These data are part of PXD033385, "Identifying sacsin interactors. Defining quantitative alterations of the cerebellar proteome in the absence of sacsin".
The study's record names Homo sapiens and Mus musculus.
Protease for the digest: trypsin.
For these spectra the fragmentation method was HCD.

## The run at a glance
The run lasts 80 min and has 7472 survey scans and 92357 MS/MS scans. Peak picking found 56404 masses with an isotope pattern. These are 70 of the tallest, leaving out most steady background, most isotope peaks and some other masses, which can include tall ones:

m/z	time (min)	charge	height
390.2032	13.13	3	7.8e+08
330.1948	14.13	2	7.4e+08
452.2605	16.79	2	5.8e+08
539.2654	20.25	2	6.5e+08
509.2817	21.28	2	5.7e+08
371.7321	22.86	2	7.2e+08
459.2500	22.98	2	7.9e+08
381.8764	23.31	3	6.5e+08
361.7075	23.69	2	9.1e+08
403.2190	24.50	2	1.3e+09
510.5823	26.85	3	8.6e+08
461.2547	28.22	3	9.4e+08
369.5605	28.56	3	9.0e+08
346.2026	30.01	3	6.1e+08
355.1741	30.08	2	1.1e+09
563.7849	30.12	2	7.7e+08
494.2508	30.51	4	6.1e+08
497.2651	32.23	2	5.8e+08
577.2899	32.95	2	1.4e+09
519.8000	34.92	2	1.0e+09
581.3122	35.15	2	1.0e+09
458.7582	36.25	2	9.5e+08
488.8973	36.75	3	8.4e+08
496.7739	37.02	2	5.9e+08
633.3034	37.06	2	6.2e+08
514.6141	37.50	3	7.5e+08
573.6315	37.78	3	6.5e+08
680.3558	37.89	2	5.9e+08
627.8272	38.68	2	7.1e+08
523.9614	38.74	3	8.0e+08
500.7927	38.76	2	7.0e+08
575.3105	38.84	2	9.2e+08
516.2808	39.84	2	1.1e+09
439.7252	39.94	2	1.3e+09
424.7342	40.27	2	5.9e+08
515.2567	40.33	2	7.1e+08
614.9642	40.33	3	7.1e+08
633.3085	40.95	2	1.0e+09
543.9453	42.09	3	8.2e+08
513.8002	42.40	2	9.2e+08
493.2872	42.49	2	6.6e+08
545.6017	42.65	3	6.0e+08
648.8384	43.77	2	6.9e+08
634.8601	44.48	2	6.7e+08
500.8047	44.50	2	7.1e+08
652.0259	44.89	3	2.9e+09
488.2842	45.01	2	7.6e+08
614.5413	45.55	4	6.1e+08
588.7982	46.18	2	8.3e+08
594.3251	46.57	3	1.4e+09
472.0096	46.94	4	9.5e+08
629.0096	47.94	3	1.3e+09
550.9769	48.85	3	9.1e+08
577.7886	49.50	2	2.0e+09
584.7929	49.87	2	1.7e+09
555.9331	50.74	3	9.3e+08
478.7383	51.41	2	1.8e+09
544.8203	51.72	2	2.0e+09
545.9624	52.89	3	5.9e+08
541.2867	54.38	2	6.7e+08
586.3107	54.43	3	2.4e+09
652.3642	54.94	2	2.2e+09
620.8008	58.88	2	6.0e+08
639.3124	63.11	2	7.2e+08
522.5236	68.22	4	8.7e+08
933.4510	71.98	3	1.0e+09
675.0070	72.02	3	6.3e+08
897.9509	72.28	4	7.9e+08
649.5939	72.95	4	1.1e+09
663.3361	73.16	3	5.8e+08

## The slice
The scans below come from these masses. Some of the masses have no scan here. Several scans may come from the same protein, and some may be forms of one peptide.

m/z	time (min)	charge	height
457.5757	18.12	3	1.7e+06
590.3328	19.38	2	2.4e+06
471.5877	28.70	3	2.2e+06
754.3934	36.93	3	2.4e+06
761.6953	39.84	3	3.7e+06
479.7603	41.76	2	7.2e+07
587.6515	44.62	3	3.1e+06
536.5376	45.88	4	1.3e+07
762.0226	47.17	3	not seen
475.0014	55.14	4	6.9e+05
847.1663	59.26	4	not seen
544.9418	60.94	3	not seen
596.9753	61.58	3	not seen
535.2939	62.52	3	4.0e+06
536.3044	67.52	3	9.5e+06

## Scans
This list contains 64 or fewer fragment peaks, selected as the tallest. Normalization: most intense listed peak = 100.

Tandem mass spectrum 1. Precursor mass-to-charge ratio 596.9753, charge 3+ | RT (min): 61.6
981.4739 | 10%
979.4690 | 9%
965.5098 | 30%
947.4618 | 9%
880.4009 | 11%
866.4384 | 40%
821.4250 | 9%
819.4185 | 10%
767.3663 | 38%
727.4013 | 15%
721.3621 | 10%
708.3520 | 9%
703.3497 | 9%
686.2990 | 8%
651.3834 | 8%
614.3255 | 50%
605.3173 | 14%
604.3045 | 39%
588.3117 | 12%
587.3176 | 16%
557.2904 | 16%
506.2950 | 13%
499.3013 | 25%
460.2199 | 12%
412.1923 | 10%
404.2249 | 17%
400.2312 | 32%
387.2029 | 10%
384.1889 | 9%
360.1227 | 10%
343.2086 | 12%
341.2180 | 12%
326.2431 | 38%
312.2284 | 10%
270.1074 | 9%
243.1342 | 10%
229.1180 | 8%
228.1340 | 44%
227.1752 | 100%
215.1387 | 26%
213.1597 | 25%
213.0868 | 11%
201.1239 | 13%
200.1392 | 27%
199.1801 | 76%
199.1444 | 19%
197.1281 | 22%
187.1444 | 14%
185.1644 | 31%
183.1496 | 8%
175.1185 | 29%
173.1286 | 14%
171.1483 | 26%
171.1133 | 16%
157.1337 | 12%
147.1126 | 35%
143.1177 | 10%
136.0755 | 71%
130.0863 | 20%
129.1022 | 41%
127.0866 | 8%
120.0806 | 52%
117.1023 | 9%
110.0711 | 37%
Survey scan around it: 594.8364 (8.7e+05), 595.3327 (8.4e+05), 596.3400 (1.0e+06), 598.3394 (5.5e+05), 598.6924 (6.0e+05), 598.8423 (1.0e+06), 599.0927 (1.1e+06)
Ranked matches:
#1 VQYTLPDGSTLDVGPAR (confident)
Peak annotations: 175.1185 [y(1)], 343.2086 [y(3)], 400.2312 [y(4)], 499.3013 [y(5)], 614.3255 [y(6)], 727.4013 [y(7)], 228.1340 [b(2)], 587.3176 [b(5)-H2O], 588.3117 [b(5)-NH3], 200.1392 [a(2)], 270.1074 [int. PDG], 136.0755 [Y immonium]

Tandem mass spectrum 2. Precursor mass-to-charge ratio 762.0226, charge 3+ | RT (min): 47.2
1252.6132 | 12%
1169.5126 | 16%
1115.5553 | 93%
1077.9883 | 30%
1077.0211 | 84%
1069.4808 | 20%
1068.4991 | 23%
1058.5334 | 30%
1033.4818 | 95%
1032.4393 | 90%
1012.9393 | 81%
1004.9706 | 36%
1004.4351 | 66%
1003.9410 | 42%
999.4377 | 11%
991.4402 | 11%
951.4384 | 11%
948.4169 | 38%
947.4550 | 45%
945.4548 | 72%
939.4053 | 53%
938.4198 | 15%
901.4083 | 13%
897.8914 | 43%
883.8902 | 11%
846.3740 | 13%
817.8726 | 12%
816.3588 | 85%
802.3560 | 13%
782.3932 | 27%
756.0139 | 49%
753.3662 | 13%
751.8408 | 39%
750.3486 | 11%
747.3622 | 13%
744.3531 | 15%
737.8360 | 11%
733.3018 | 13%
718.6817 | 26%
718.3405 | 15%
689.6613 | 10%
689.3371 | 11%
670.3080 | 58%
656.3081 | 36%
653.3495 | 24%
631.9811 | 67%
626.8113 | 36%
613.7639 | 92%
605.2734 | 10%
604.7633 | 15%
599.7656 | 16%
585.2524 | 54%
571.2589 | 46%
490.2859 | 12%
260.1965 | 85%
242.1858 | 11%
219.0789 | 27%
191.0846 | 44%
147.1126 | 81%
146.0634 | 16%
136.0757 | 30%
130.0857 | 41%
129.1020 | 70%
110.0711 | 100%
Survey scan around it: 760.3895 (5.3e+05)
Ranked matches:
#1 MSGN(+0.98)GRELGEHGLYEYTELK (confident)
Peak annotations: 147.1126 [y(1)], 260.1965 [y(2)], 490.2859 [y(4)], 653.3495 [y(5)], 782.3932 [y(6)], 945.4548 [y(7)], 1058.5334 [y(8)], 1115.5553 [y(9)], 1252.6132 [y(10)], 626.8113 [y(10)(2+)], 947.4550 [y(16)(2+)], 1004.9706 [y(17)(2+)], 1033.4818 [y(18)(2+)], 1077.0211 [y(19)(2+)], 718.3405 [y(19)(3+)], 219.0789 [b(2)], 733.3018 [b(7)], 846.3740 [b(8)], 1032.4393 [b(10)], 1169.5126 [b(11)], 585.2524 [b(11)(2+)], 613.7639 [b(12)(2+)], 670.3080 [b(13)(2+)], 751.8408 [b(14)(2+)], 816.3588 [b(15)(2+)], 897.8914 [b(16)(2+)], 948.4169 [b(17)(2+)], 1012.9393 [b(18)(2+)], 1069.4808 [b(19)(2+)], 129.1020 [y(1)-H2O], 130.0857 [y(1)-NH3], 242.1858 [y(2)-H2O], 1068.4991 [y(19)-NH3(2+)], 604.7633 [b(12)-H2O(2+)], 939.4053 [b(17)-H2O(2+)], 1003.9410 [b(18)-H2O(2+)], 1004.4351 [b(18)-NH3(2+)], 191.0846 [a(2)], 756.0139 [p-H2O(3+)], 110.0711 [H immonium], 136.0757 [Y immonium], 718.6817 [y(19)(3+) 13C]

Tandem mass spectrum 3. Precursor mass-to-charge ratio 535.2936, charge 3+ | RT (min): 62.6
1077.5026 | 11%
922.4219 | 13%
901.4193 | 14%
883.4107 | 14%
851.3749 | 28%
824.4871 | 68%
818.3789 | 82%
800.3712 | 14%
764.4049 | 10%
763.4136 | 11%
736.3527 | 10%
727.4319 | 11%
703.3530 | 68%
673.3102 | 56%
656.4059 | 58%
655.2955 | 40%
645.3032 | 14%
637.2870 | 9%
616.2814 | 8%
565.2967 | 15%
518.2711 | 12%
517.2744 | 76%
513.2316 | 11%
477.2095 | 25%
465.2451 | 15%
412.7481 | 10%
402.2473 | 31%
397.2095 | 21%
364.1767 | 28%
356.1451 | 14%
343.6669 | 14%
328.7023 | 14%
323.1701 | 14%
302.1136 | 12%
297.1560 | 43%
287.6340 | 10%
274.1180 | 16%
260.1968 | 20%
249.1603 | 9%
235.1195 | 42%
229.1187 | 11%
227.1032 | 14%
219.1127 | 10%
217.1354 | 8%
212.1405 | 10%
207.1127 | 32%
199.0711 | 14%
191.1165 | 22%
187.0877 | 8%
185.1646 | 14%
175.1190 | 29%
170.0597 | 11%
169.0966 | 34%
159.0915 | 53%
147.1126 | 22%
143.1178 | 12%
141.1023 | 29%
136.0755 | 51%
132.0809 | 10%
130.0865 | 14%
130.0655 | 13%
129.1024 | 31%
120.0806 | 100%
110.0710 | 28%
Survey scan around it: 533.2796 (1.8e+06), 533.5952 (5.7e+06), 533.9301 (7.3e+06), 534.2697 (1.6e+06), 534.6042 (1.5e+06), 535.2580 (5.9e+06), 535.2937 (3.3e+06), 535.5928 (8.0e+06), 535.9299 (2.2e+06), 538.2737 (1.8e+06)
Ranked matches:
#1 (+42.01)-SSPAQPAVPAPLADLK (probable)
Peak annotations: 147.1126 [y(1)], 260.1968 [y(2)], 328.7023 [y(6)(2+)], 727.4319 [y(7)], 824.4871 [y(8)], 412.7481 [y(8)(2+)], 513.2316 [b(5)], 129.1024 [y(1)-H2O], 130.0865 [y(1)-NH3], 199.0711 [b(2)-H2O]

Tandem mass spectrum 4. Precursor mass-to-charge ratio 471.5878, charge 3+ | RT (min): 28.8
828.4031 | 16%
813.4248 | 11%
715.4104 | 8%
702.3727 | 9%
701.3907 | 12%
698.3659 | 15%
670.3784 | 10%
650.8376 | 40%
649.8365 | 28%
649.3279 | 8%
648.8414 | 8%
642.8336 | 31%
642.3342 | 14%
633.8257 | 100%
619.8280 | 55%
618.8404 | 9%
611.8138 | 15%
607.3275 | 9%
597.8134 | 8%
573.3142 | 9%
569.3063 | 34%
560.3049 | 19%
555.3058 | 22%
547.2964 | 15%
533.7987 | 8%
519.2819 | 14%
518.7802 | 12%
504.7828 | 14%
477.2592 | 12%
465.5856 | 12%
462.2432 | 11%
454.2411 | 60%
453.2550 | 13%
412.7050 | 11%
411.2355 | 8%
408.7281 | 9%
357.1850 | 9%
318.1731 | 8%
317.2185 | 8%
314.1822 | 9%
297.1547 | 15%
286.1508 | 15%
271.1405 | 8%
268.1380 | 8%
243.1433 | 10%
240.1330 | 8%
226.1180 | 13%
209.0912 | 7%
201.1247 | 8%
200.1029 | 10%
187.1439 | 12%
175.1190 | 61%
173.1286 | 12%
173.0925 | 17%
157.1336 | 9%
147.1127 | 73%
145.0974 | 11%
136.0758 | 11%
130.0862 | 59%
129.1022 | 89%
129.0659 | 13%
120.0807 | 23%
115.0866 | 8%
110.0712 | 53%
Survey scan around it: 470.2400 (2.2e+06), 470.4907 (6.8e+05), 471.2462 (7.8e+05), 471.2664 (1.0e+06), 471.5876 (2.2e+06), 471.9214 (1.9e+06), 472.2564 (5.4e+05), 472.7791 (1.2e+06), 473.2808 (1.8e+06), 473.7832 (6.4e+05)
Ranked matches:
#1 (-17.03)-QRAEAERVLTEK (probable)
Peak annotations: 147.1127 [y(1)], 573.3142 [y(10)(2+)], 268.1380 [b(2)], 412.7050 [b(7)(2+)], 462.2432 [b(8)(2+)], 518.7802 [b(9)(2+)], 569.3063 [b(10)(2+)], 633.8257 [b(11)(2+)], 129.1022 [y(1)-H2O], 130.0862 [y(1)-NH3], 560.3049 [b(10)-H2O(2+)], 465.5856 [p-H2O(3+)], 519.2819 [b(9)(2+) 13C]

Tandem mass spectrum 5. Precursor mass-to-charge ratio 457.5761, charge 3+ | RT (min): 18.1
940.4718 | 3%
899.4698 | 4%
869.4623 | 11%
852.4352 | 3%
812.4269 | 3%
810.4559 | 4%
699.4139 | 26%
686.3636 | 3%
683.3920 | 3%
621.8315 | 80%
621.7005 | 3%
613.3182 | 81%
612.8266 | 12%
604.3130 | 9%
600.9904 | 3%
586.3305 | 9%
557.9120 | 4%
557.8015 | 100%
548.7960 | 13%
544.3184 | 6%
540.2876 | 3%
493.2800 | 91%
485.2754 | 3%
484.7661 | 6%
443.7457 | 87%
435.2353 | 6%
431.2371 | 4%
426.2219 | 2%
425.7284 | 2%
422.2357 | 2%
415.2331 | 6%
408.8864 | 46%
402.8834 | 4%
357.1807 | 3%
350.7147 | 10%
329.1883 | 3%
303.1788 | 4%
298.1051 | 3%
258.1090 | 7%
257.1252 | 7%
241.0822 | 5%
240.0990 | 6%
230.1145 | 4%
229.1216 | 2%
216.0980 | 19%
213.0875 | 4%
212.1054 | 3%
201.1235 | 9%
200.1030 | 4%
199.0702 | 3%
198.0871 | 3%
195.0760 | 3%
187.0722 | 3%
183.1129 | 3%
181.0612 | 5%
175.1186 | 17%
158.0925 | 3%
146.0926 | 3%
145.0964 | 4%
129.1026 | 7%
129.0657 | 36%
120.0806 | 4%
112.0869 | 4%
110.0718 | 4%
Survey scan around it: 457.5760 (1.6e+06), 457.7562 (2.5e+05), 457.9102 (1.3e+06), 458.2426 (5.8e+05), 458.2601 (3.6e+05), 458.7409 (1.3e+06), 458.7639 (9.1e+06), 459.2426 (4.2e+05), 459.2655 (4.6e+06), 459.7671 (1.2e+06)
Ranked matches:
#1 GAQEVGERLQQR (confident)
Peak annotations: 175.1186 [y(1)], 303.1788 [y(2)], 431.2371 [y(3)], 544.3184 [y(4)], 350.7147 [y(5)(2+)], 415.2331 [y(6)(2+)], 443.7457 [y(7)(2+)], 493.2800 [y(8)(2+)], 557.8015 [y(9)(2+)], 621.8315 [y(10)(2+)], 129.0657 [b(2)], 257.1252 [b(3)], 940.4718 [b(9)], 158.0925 [y(1)-NH3], 683.3920 [y(5)-NH3], 812.4269 [y(6)-NH3], 869.4623 [y(7)-NH3], 435.2353 [y(7)-NH3(2+)], 484.7661 [y(8)-NH3(2+)], 548.7960 [y(9)-H2O(2+)], 612.8266 [y(10)-H2O(2+)], 613.3182 [y(10)-NH3(2+)], 240.0990 [b(3)-NH3], 187.0722 [int. GE], 200.1030 [int. AQ], 230.1145 [int. QE-CO], 258.1090 [int. QE], 112.0869 [R-NH3 immonium]

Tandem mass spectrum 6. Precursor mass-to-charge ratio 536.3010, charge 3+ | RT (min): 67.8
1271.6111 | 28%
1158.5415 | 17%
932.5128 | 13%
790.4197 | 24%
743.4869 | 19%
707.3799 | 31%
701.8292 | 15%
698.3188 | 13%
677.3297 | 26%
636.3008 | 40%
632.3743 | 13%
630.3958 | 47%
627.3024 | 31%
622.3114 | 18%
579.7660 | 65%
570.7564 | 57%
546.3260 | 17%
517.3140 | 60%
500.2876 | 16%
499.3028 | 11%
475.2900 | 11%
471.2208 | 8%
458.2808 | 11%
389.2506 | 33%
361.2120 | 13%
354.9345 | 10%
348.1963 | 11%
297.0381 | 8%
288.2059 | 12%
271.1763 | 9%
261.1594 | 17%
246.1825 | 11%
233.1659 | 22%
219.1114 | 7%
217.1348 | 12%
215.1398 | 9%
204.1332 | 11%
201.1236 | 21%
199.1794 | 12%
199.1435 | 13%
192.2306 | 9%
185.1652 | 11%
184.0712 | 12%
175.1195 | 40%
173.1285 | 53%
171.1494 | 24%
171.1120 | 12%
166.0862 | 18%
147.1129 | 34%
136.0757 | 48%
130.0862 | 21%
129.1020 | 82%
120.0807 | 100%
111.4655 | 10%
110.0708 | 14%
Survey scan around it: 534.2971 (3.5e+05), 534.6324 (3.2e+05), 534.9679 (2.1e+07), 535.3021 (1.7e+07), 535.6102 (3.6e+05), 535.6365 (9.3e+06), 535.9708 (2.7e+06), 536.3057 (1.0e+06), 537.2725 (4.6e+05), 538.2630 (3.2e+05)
Ranked matches: not identified

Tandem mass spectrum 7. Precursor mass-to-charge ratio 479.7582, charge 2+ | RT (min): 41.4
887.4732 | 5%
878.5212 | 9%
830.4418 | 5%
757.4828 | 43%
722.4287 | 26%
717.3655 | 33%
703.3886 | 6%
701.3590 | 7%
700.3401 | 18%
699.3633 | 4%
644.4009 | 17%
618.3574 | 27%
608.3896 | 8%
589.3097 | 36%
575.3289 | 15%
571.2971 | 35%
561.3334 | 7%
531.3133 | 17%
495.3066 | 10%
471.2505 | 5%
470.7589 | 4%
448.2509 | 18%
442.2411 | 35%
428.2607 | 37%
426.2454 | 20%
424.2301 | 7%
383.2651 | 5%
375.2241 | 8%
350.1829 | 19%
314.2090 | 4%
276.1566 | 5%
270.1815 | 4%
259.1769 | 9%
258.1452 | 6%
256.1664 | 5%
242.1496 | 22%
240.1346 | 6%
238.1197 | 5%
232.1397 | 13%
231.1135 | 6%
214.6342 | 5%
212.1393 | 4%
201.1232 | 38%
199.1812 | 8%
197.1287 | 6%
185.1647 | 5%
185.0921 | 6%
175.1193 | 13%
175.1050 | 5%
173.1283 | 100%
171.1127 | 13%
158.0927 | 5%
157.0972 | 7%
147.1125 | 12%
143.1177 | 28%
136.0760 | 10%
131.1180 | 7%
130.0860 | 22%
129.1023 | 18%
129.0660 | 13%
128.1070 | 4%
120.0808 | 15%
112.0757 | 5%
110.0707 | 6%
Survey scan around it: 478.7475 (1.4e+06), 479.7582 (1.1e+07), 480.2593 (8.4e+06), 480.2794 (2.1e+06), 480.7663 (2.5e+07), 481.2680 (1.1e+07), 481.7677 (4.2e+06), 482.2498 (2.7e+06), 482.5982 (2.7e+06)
Ranked matches:
#1 QLEQERR (possible)
Peak annotations: 175.1193 [y(1)], 717.3655 [y(5)], 830.4418 [y(6)], 242.1496 [b(2)], 158.0927 [y(1)-NH3], 571.2971 [y(4)-NH3], 699.3633 [y(5)-H2O], 700.3401 [y(5)-NH3], 350.1829 [y(5)-H2O(2+)], 470.7589 [p-H2O(2+)], 471.2505 [p-NH3(2+)]

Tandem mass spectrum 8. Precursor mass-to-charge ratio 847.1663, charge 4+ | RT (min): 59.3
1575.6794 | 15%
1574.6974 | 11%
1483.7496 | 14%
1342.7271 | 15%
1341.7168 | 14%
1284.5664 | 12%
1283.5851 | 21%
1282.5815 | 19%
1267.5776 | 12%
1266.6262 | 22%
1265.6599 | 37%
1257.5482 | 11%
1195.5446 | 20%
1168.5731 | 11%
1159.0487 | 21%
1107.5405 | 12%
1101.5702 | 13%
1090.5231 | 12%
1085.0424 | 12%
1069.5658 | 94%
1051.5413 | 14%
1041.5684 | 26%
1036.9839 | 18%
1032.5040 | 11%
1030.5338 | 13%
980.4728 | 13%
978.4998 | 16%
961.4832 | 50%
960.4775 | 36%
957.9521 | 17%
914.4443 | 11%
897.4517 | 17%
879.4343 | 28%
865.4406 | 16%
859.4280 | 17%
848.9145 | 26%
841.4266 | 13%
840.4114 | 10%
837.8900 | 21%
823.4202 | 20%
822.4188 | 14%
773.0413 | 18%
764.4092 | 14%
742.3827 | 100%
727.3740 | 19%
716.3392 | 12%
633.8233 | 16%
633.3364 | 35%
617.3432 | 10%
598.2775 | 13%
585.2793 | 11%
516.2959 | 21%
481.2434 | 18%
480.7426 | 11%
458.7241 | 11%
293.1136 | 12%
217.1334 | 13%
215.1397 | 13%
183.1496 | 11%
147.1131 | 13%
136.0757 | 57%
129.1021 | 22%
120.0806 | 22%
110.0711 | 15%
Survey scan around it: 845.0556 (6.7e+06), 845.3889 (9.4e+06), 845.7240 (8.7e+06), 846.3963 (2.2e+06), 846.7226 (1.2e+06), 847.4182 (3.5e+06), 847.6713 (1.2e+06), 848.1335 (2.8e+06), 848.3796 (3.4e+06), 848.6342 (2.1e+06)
Ranked matches:
#1 EALPRYEPIPFSASMNESTPTGITDHIAQGR (probable)
Peak annotations: 897.4517 [y(8)], 1265.6599 [y(12)], 633.3364 [y(12)(2+)], 727.3740 [y(14)(2+)], 848.9145 [y(16)(2+)], 914.4443 [y(17)(2+)], 957.9521 [y(18)(2+)], 1036.9839 [y(20)(2+)], 1159.0487 [y(22)(2+)], 773.0413 [y(22)(3+)], 859.4280 [b(7)], 1069.5658 [b(9)], 879.4343 [y(8)-H2O], 840.4114 [y(16)-NH3(2+)], 841.4266 [b(7)-H2O], 1041.5684 [a(9)], 110.0711 [H immonium], 120.0806 [F immonium], 136.0757 [Y immonium]

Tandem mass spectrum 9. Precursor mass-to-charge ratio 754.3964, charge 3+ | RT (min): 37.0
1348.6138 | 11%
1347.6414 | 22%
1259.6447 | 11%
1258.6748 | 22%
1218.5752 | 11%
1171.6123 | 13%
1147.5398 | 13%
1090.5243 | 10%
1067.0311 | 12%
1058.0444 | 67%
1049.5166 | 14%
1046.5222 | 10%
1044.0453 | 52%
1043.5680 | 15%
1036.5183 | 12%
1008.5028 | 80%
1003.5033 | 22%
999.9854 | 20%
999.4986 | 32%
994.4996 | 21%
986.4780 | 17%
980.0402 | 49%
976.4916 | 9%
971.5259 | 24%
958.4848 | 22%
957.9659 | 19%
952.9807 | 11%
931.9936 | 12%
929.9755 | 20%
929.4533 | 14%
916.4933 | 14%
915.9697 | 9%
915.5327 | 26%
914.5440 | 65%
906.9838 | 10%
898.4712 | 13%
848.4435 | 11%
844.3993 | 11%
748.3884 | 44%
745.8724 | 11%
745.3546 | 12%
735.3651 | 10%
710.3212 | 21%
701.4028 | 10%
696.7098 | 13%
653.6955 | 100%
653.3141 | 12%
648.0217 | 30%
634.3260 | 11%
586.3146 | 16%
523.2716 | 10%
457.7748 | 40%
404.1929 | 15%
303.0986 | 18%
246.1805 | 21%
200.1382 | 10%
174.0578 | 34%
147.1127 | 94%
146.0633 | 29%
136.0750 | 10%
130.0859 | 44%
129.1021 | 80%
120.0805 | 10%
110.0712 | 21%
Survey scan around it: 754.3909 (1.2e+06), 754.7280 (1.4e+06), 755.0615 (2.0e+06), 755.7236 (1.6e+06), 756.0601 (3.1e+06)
Ranked matches:
#1 (+42.01)-MEPPRGPPVSGAEPSRAVGTVK (confident)
Peak annotations: 147.1127 [y(1)], 246.1805 [y(2)], 914.5440 [y(9)], 457.7748 [y(9)(2+)], 1043.5680 [y(10)], 586.3146 [y(12)(2+)], 1258.6748 [y(13)], 980.0402 [y(20)(2+)], 653.6955 [y(20)(3+)], 696.7098 [y(21)(3+)], 174.0578 [b(1)], 303.0986 [b(2)], 653.3141 [b(5)], 710.3212 [b(6)], 404.1929 [b(7)(2+)], 1003.5033 [b(9)], 1090.5243 [b(10)], 1147.5398 [b(11)], 1218.5752 [b(12)], 1347.6414 [b(13)], 844.3993 [b(16)(2+)], 929.4533 [b(18)(2+)], 957.9659 [b(19)(2+)], 1008.5028 [b(20)(2+)], 1058.0444 [b(21)(2+)], 129.1021 [y(1)-H2O], 130.0859 [y(1)-NH3], 971.5259 [y(20)-NH3(2+)], 986.4780 [b(9)-NH3], 999.4986 [b(20)-H2O(2+)], 999.9854 [b(20)-NH3(2+)], 1049.5166 [b(21)-NH3(2+)], 146.0633 [a(1)], 748.3884 [p-H2O(3+)]

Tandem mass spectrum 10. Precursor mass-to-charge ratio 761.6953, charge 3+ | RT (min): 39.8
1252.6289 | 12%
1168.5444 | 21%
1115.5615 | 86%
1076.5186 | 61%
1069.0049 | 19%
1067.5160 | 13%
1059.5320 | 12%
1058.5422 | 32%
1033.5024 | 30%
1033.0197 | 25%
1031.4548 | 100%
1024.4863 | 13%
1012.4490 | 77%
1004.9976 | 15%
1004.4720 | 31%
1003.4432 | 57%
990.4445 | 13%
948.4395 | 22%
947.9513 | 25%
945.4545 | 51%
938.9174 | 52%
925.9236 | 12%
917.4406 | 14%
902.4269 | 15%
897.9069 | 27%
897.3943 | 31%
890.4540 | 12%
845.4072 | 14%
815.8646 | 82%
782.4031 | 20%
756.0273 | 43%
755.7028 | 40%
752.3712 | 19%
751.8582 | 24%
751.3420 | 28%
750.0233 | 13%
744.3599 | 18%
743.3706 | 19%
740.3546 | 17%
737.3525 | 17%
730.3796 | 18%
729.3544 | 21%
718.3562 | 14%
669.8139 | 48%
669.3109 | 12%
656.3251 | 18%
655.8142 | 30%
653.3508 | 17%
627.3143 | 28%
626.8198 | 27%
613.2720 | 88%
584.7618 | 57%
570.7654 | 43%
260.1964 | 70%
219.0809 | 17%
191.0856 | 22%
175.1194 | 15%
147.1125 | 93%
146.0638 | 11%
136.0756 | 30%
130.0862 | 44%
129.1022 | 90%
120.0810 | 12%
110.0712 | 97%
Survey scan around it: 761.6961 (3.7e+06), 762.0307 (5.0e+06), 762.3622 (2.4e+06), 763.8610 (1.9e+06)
Compared with scan 2, the neutral mass is about 0.98 Da lighter. Shared peaks include that scan's y(2), y(5), y(6), y(7), y(8), y(9), y(10) and y(10)(2+). Moved by the same mass, divided by the ion's charge: scan 2's b(8) to 845.4072, b(10) to 1031.4548, b(11)(2+) to 584.7618, b(12)(2+) to 613.2720, b(13)(2+) to 669.8139.
Ranked matches:
#1 MSGNGRELGEHGLYEYTELK (confident)
Peak annotations: 147.1125 [y(1)], 260.1964 [y(2)], 653.3508 [y(5)], 782.4031 [y(6)], 945.4545 [y(7)], 1058.5422 [y(8)], 1115.5615 [y(9)], 1252.6289 [y(10)], 626.8198 [y(10)(2+)], 1033.0197 [y(18)(2+)], 1076.5186 [y(19)(2+)], 219.0809 [b(2)], 845.4072 [b(8)], 902.4269 [b(9)], 1031.4548 [b(10)], 584.7618 [b(11)(2+)], 613.2720 [b(12)(2+)], 669.8139 [b(13)(2+)], 751.3420 [b(14)(2+)], 815.8646 [b(15)(2+)], 897.3943 [b(16)(2+)], 1012.4490 [b(18)(2+)], 1069.0049 [b(19)(2+)], 129.1022 [y(1)-H2O], 130.0862 [y(1)-NH3], 1024.4863 [y(18)-NH3(2+)], 1067.5160 [y(19)-H2O(2+)], 938.9174 [b(17)-H2O(2+)], 1003.4432 [b(18)-H2O(2+)], 191.0856 [a(2)], 755.7028 [p-H2O(3+)], 756.0273 [p-NH3(3+)], 110.0712 [H immonium], 136.0756 [Y immonium]

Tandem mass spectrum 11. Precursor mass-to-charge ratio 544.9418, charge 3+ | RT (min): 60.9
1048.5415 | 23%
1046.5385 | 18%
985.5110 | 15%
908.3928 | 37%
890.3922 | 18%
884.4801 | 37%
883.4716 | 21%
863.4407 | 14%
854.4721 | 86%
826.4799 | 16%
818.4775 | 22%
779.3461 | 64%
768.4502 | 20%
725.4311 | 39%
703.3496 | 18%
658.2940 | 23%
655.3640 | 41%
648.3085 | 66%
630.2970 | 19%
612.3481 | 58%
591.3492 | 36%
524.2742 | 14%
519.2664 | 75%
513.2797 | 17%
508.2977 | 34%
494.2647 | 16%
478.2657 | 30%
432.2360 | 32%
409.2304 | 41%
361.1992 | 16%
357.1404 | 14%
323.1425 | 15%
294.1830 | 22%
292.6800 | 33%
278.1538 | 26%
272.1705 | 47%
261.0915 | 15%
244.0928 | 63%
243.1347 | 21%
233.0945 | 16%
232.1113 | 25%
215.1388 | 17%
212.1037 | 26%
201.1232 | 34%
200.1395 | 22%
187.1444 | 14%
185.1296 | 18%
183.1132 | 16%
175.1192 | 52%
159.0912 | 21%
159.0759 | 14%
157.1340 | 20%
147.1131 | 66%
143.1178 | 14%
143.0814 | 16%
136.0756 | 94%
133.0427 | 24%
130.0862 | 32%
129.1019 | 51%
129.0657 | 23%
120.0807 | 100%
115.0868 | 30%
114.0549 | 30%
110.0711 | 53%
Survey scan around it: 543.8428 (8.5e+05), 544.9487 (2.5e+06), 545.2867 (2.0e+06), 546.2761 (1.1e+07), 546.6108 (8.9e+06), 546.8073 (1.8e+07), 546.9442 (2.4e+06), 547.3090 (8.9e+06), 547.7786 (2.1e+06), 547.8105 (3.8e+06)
Ranked matches:
#1 NLREVLEMESAWR (confident)
Peak annotations: 175.1192 [y(1)], 361.1992 [y(2)], 432.2360 [y(3)], 519.2664 [y(4)], 648.3085 [y(5)], 779.3461 [y(6)], 908.3928 [y(7)], 703.3496 [y(11)(2+)], 513.2797 [b(4)], 612.3481 [b(5)], 725.4311 [b(6)], 854.4721 [b(7)], 985.5110 [b(8)], 630.2970 [y(5)-H2O], 890.3922 [y(7)-H2O], 200.1395 [a(2)], 826.4799 [a(7)], 159.0912 [W immonium]

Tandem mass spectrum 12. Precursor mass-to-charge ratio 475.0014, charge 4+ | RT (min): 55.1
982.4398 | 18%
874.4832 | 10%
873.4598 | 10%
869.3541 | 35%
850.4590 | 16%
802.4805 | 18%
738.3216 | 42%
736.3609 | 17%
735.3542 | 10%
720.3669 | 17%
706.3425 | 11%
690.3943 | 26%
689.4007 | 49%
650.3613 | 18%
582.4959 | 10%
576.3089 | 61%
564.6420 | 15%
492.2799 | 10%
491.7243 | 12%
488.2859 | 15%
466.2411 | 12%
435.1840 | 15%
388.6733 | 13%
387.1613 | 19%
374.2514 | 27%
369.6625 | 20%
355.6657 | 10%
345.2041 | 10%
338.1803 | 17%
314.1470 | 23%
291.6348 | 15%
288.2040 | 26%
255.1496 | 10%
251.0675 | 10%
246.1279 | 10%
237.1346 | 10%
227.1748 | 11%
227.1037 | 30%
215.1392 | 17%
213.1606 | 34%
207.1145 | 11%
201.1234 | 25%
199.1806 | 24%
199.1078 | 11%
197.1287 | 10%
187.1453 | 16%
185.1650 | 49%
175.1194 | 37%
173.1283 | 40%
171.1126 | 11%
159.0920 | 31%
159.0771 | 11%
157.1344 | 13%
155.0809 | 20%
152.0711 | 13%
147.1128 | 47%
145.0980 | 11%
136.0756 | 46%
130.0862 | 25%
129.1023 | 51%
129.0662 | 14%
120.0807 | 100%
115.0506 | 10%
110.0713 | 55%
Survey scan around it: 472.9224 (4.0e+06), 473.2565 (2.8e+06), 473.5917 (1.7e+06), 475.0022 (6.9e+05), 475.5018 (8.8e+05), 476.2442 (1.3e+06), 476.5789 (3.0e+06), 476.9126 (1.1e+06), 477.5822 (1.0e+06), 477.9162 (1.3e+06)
Ranked matches:
#1 RDDPS(-18.01)GQMLLLLSDARK (likely)
Peak annotations: 147.1128 [y(1)], 374.2514 [y(3)], 576.3089 [y(5)], 689.4007 [y(6)], 345.2041 [y(6)(2+)], 802.4805 [y(7)], 387.1613 [b(3)], 738.3216 [b(7)], 369.6625 [b(7)(2+)], 869.3541 [b(8)], 435.1840 [b(8)(2+)], 982.4398 [b(9)], 491.7243 [b(9)(2+)], 129.1023 [y(1)-H2O], 130.0862 [y(1)-NH3]

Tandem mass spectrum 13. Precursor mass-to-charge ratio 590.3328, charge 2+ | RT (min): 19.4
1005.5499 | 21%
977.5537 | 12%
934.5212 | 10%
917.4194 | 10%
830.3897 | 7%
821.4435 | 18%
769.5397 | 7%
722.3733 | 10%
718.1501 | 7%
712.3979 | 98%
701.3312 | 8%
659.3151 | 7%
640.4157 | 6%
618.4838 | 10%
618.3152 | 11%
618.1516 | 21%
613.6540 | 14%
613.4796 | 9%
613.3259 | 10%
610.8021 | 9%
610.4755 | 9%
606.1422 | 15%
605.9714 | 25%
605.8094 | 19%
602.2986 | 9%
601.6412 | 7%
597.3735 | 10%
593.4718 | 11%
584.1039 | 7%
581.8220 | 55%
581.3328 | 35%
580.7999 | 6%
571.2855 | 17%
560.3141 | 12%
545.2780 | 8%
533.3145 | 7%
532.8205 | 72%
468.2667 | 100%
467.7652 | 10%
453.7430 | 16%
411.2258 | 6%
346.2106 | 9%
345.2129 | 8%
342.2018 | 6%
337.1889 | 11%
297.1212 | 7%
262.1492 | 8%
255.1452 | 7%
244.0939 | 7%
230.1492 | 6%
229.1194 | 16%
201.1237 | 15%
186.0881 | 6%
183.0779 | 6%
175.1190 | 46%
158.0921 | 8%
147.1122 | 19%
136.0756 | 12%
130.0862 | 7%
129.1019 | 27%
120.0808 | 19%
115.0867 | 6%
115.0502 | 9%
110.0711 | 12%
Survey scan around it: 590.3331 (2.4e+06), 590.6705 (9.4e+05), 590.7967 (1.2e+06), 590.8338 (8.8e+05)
Ranked matches:
#1 DLIVRDHGVR (confident)
Peak annotations: 175.1190 [y(1)], 468.2667 [y(4)], 532.8205 [y(9)(2+)], 229.1194 [b(2)], 342.2018 [b(3)], 597.3735 [b(5)], 712.3979 [b(6)], 453.7430 [b(8)(2+)], 1005.5499 [b(9)], 158.0921 [y(1)-NH3], 722.3733 [y(6)-NH3], 821.4435 [y(7)-NH3], 411.2258 [y(7)-NH3(2+)], 934.5212 [y(8)-NH3], 467.7652 [y(8)-NH3(2+)], 201.1237 [a(2)], 977.5537 [a(9)], 581.3328 [p-H2O(2+)], 581.8220 [p-NH3(2+)], 110.0711 [H immonium]

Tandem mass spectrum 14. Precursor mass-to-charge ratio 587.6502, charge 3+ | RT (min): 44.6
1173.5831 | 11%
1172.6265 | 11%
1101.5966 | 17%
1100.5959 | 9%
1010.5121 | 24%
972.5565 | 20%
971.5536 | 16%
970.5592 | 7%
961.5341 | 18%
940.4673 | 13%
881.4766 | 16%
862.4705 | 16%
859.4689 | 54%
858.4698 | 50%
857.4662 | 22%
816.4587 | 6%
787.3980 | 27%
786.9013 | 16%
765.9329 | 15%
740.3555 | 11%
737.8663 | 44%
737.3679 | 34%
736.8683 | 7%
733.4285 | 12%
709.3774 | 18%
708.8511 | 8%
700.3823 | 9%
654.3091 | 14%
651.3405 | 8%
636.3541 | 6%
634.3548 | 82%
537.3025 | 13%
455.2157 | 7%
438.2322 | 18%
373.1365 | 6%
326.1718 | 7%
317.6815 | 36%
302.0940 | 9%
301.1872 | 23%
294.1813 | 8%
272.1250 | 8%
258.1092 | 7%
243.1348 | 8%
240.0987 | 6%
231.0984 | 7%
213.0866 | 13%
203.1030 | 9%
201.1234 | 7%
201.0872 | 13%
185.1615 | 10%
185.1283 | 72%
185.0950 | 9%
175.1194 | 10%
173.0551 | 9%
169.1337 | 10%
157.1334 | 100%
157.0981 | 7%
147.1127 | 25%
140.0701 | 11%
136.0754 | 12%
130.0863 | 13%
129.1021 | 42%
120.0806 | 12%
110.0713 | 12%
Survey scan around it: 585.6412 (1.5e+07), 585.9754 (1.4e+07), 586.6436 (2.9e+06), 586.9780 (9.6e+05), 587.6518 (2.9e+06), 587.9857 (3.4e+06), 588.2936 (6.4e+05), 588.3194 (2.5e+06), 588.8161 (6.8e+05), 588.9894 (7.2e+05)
Ranked matches:
#1 ETLEQAKVEVPVGSFK (confident)
Peak annotations: 147.1127 [y(1)], 294.1813 [y(2)], 438.2322 [y(4)], 537.3025 [y(5)], 634.3548 [y(6)], 317.6815 [y(6)(2+)], 733.4285 [y(7)], 862.4705 [y(8)], 961.5341 [y(9)], 709.3774 [y(13)(2+)], 765.9329 [y(14)(2+)], 816.4587 [y(15)(2+)], 231.0984 [b(2)], 129.1021 [y(1)-H2O], 130.0863 [y(1)-NH3], 636.3541 [y(12)-NH3(2+)], 700.3823 [y(13)-H2O(2+)], 213.0866 [b(2)-H2O], 326.1718 [b(3)-H2O], 455.2157 [b(4)-H2O], 654.3091 [b(6)-H2O], 881.4766 [b(8)-H2O], 1010.5121 [b(9)-H2O], 203.1030 [a(2)], 120.0806 [F immonium]

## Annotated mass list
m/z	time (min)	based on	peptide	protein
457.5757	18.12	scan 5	GAQEVGERLQQR	Plec
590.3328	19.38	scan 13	DLIVRDHGVR	Plec
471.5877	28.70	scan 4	(-17.03)-QRAEAERVLTEK	Plec
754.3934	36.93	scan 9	(+42.01)-MEPPRGPPVSGAEPSRAVGTVK	Araf
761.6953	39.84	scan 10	MSGNGRELGEHGLYEYTELK	Aldh1a1 (or a close relative)
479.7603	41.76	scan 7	QLEQERR (uncertain)	-
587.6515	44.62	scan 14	ETLEQAKVEVPVGSFK	Plec
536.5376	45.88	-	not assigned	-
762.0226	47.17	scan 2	MSGN(+0.98)GRELGEHGLYEYTELK	Aldh1a1 (or a close relative)
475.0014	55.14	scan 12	RDDPS(-18.01)GQMLLLLSDARK (uncertain)	Plec, if the peptide is right
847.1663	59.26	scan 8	EALPRYEPIPFSASMNESTPTGITDHIAQGR	a variant or close relative of Ociad1
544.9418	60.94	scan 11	NLREVLEMESAWR	Plec
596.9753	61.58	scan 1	VQYTLPDGSTLDVGPAR	Actr1b
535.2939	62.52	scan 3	(+42.01)-SSPAQPAVPAPLADLK	Aldh1a1
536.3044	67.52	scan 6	not assigned	-

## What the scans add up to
- Scans 2, 3 and 10: 2 peptides of Aldehyde dehydrogenase 1A1 (Aldh1a1, P24549). These scans cover residues 2-17 and 471-490 of its 501 residues. 1 of the peptides could also come from a close relative.
- Scans 4, 5, 11, 13 and 14: 5 peptides of Plectin (Plec, Q9QXS1). These scans cover residues 1300-1311, 1972-1983, 2939-2948, 3376-3391 and 3816-3828 of its 4691 residues. Scan 12 may belong here too.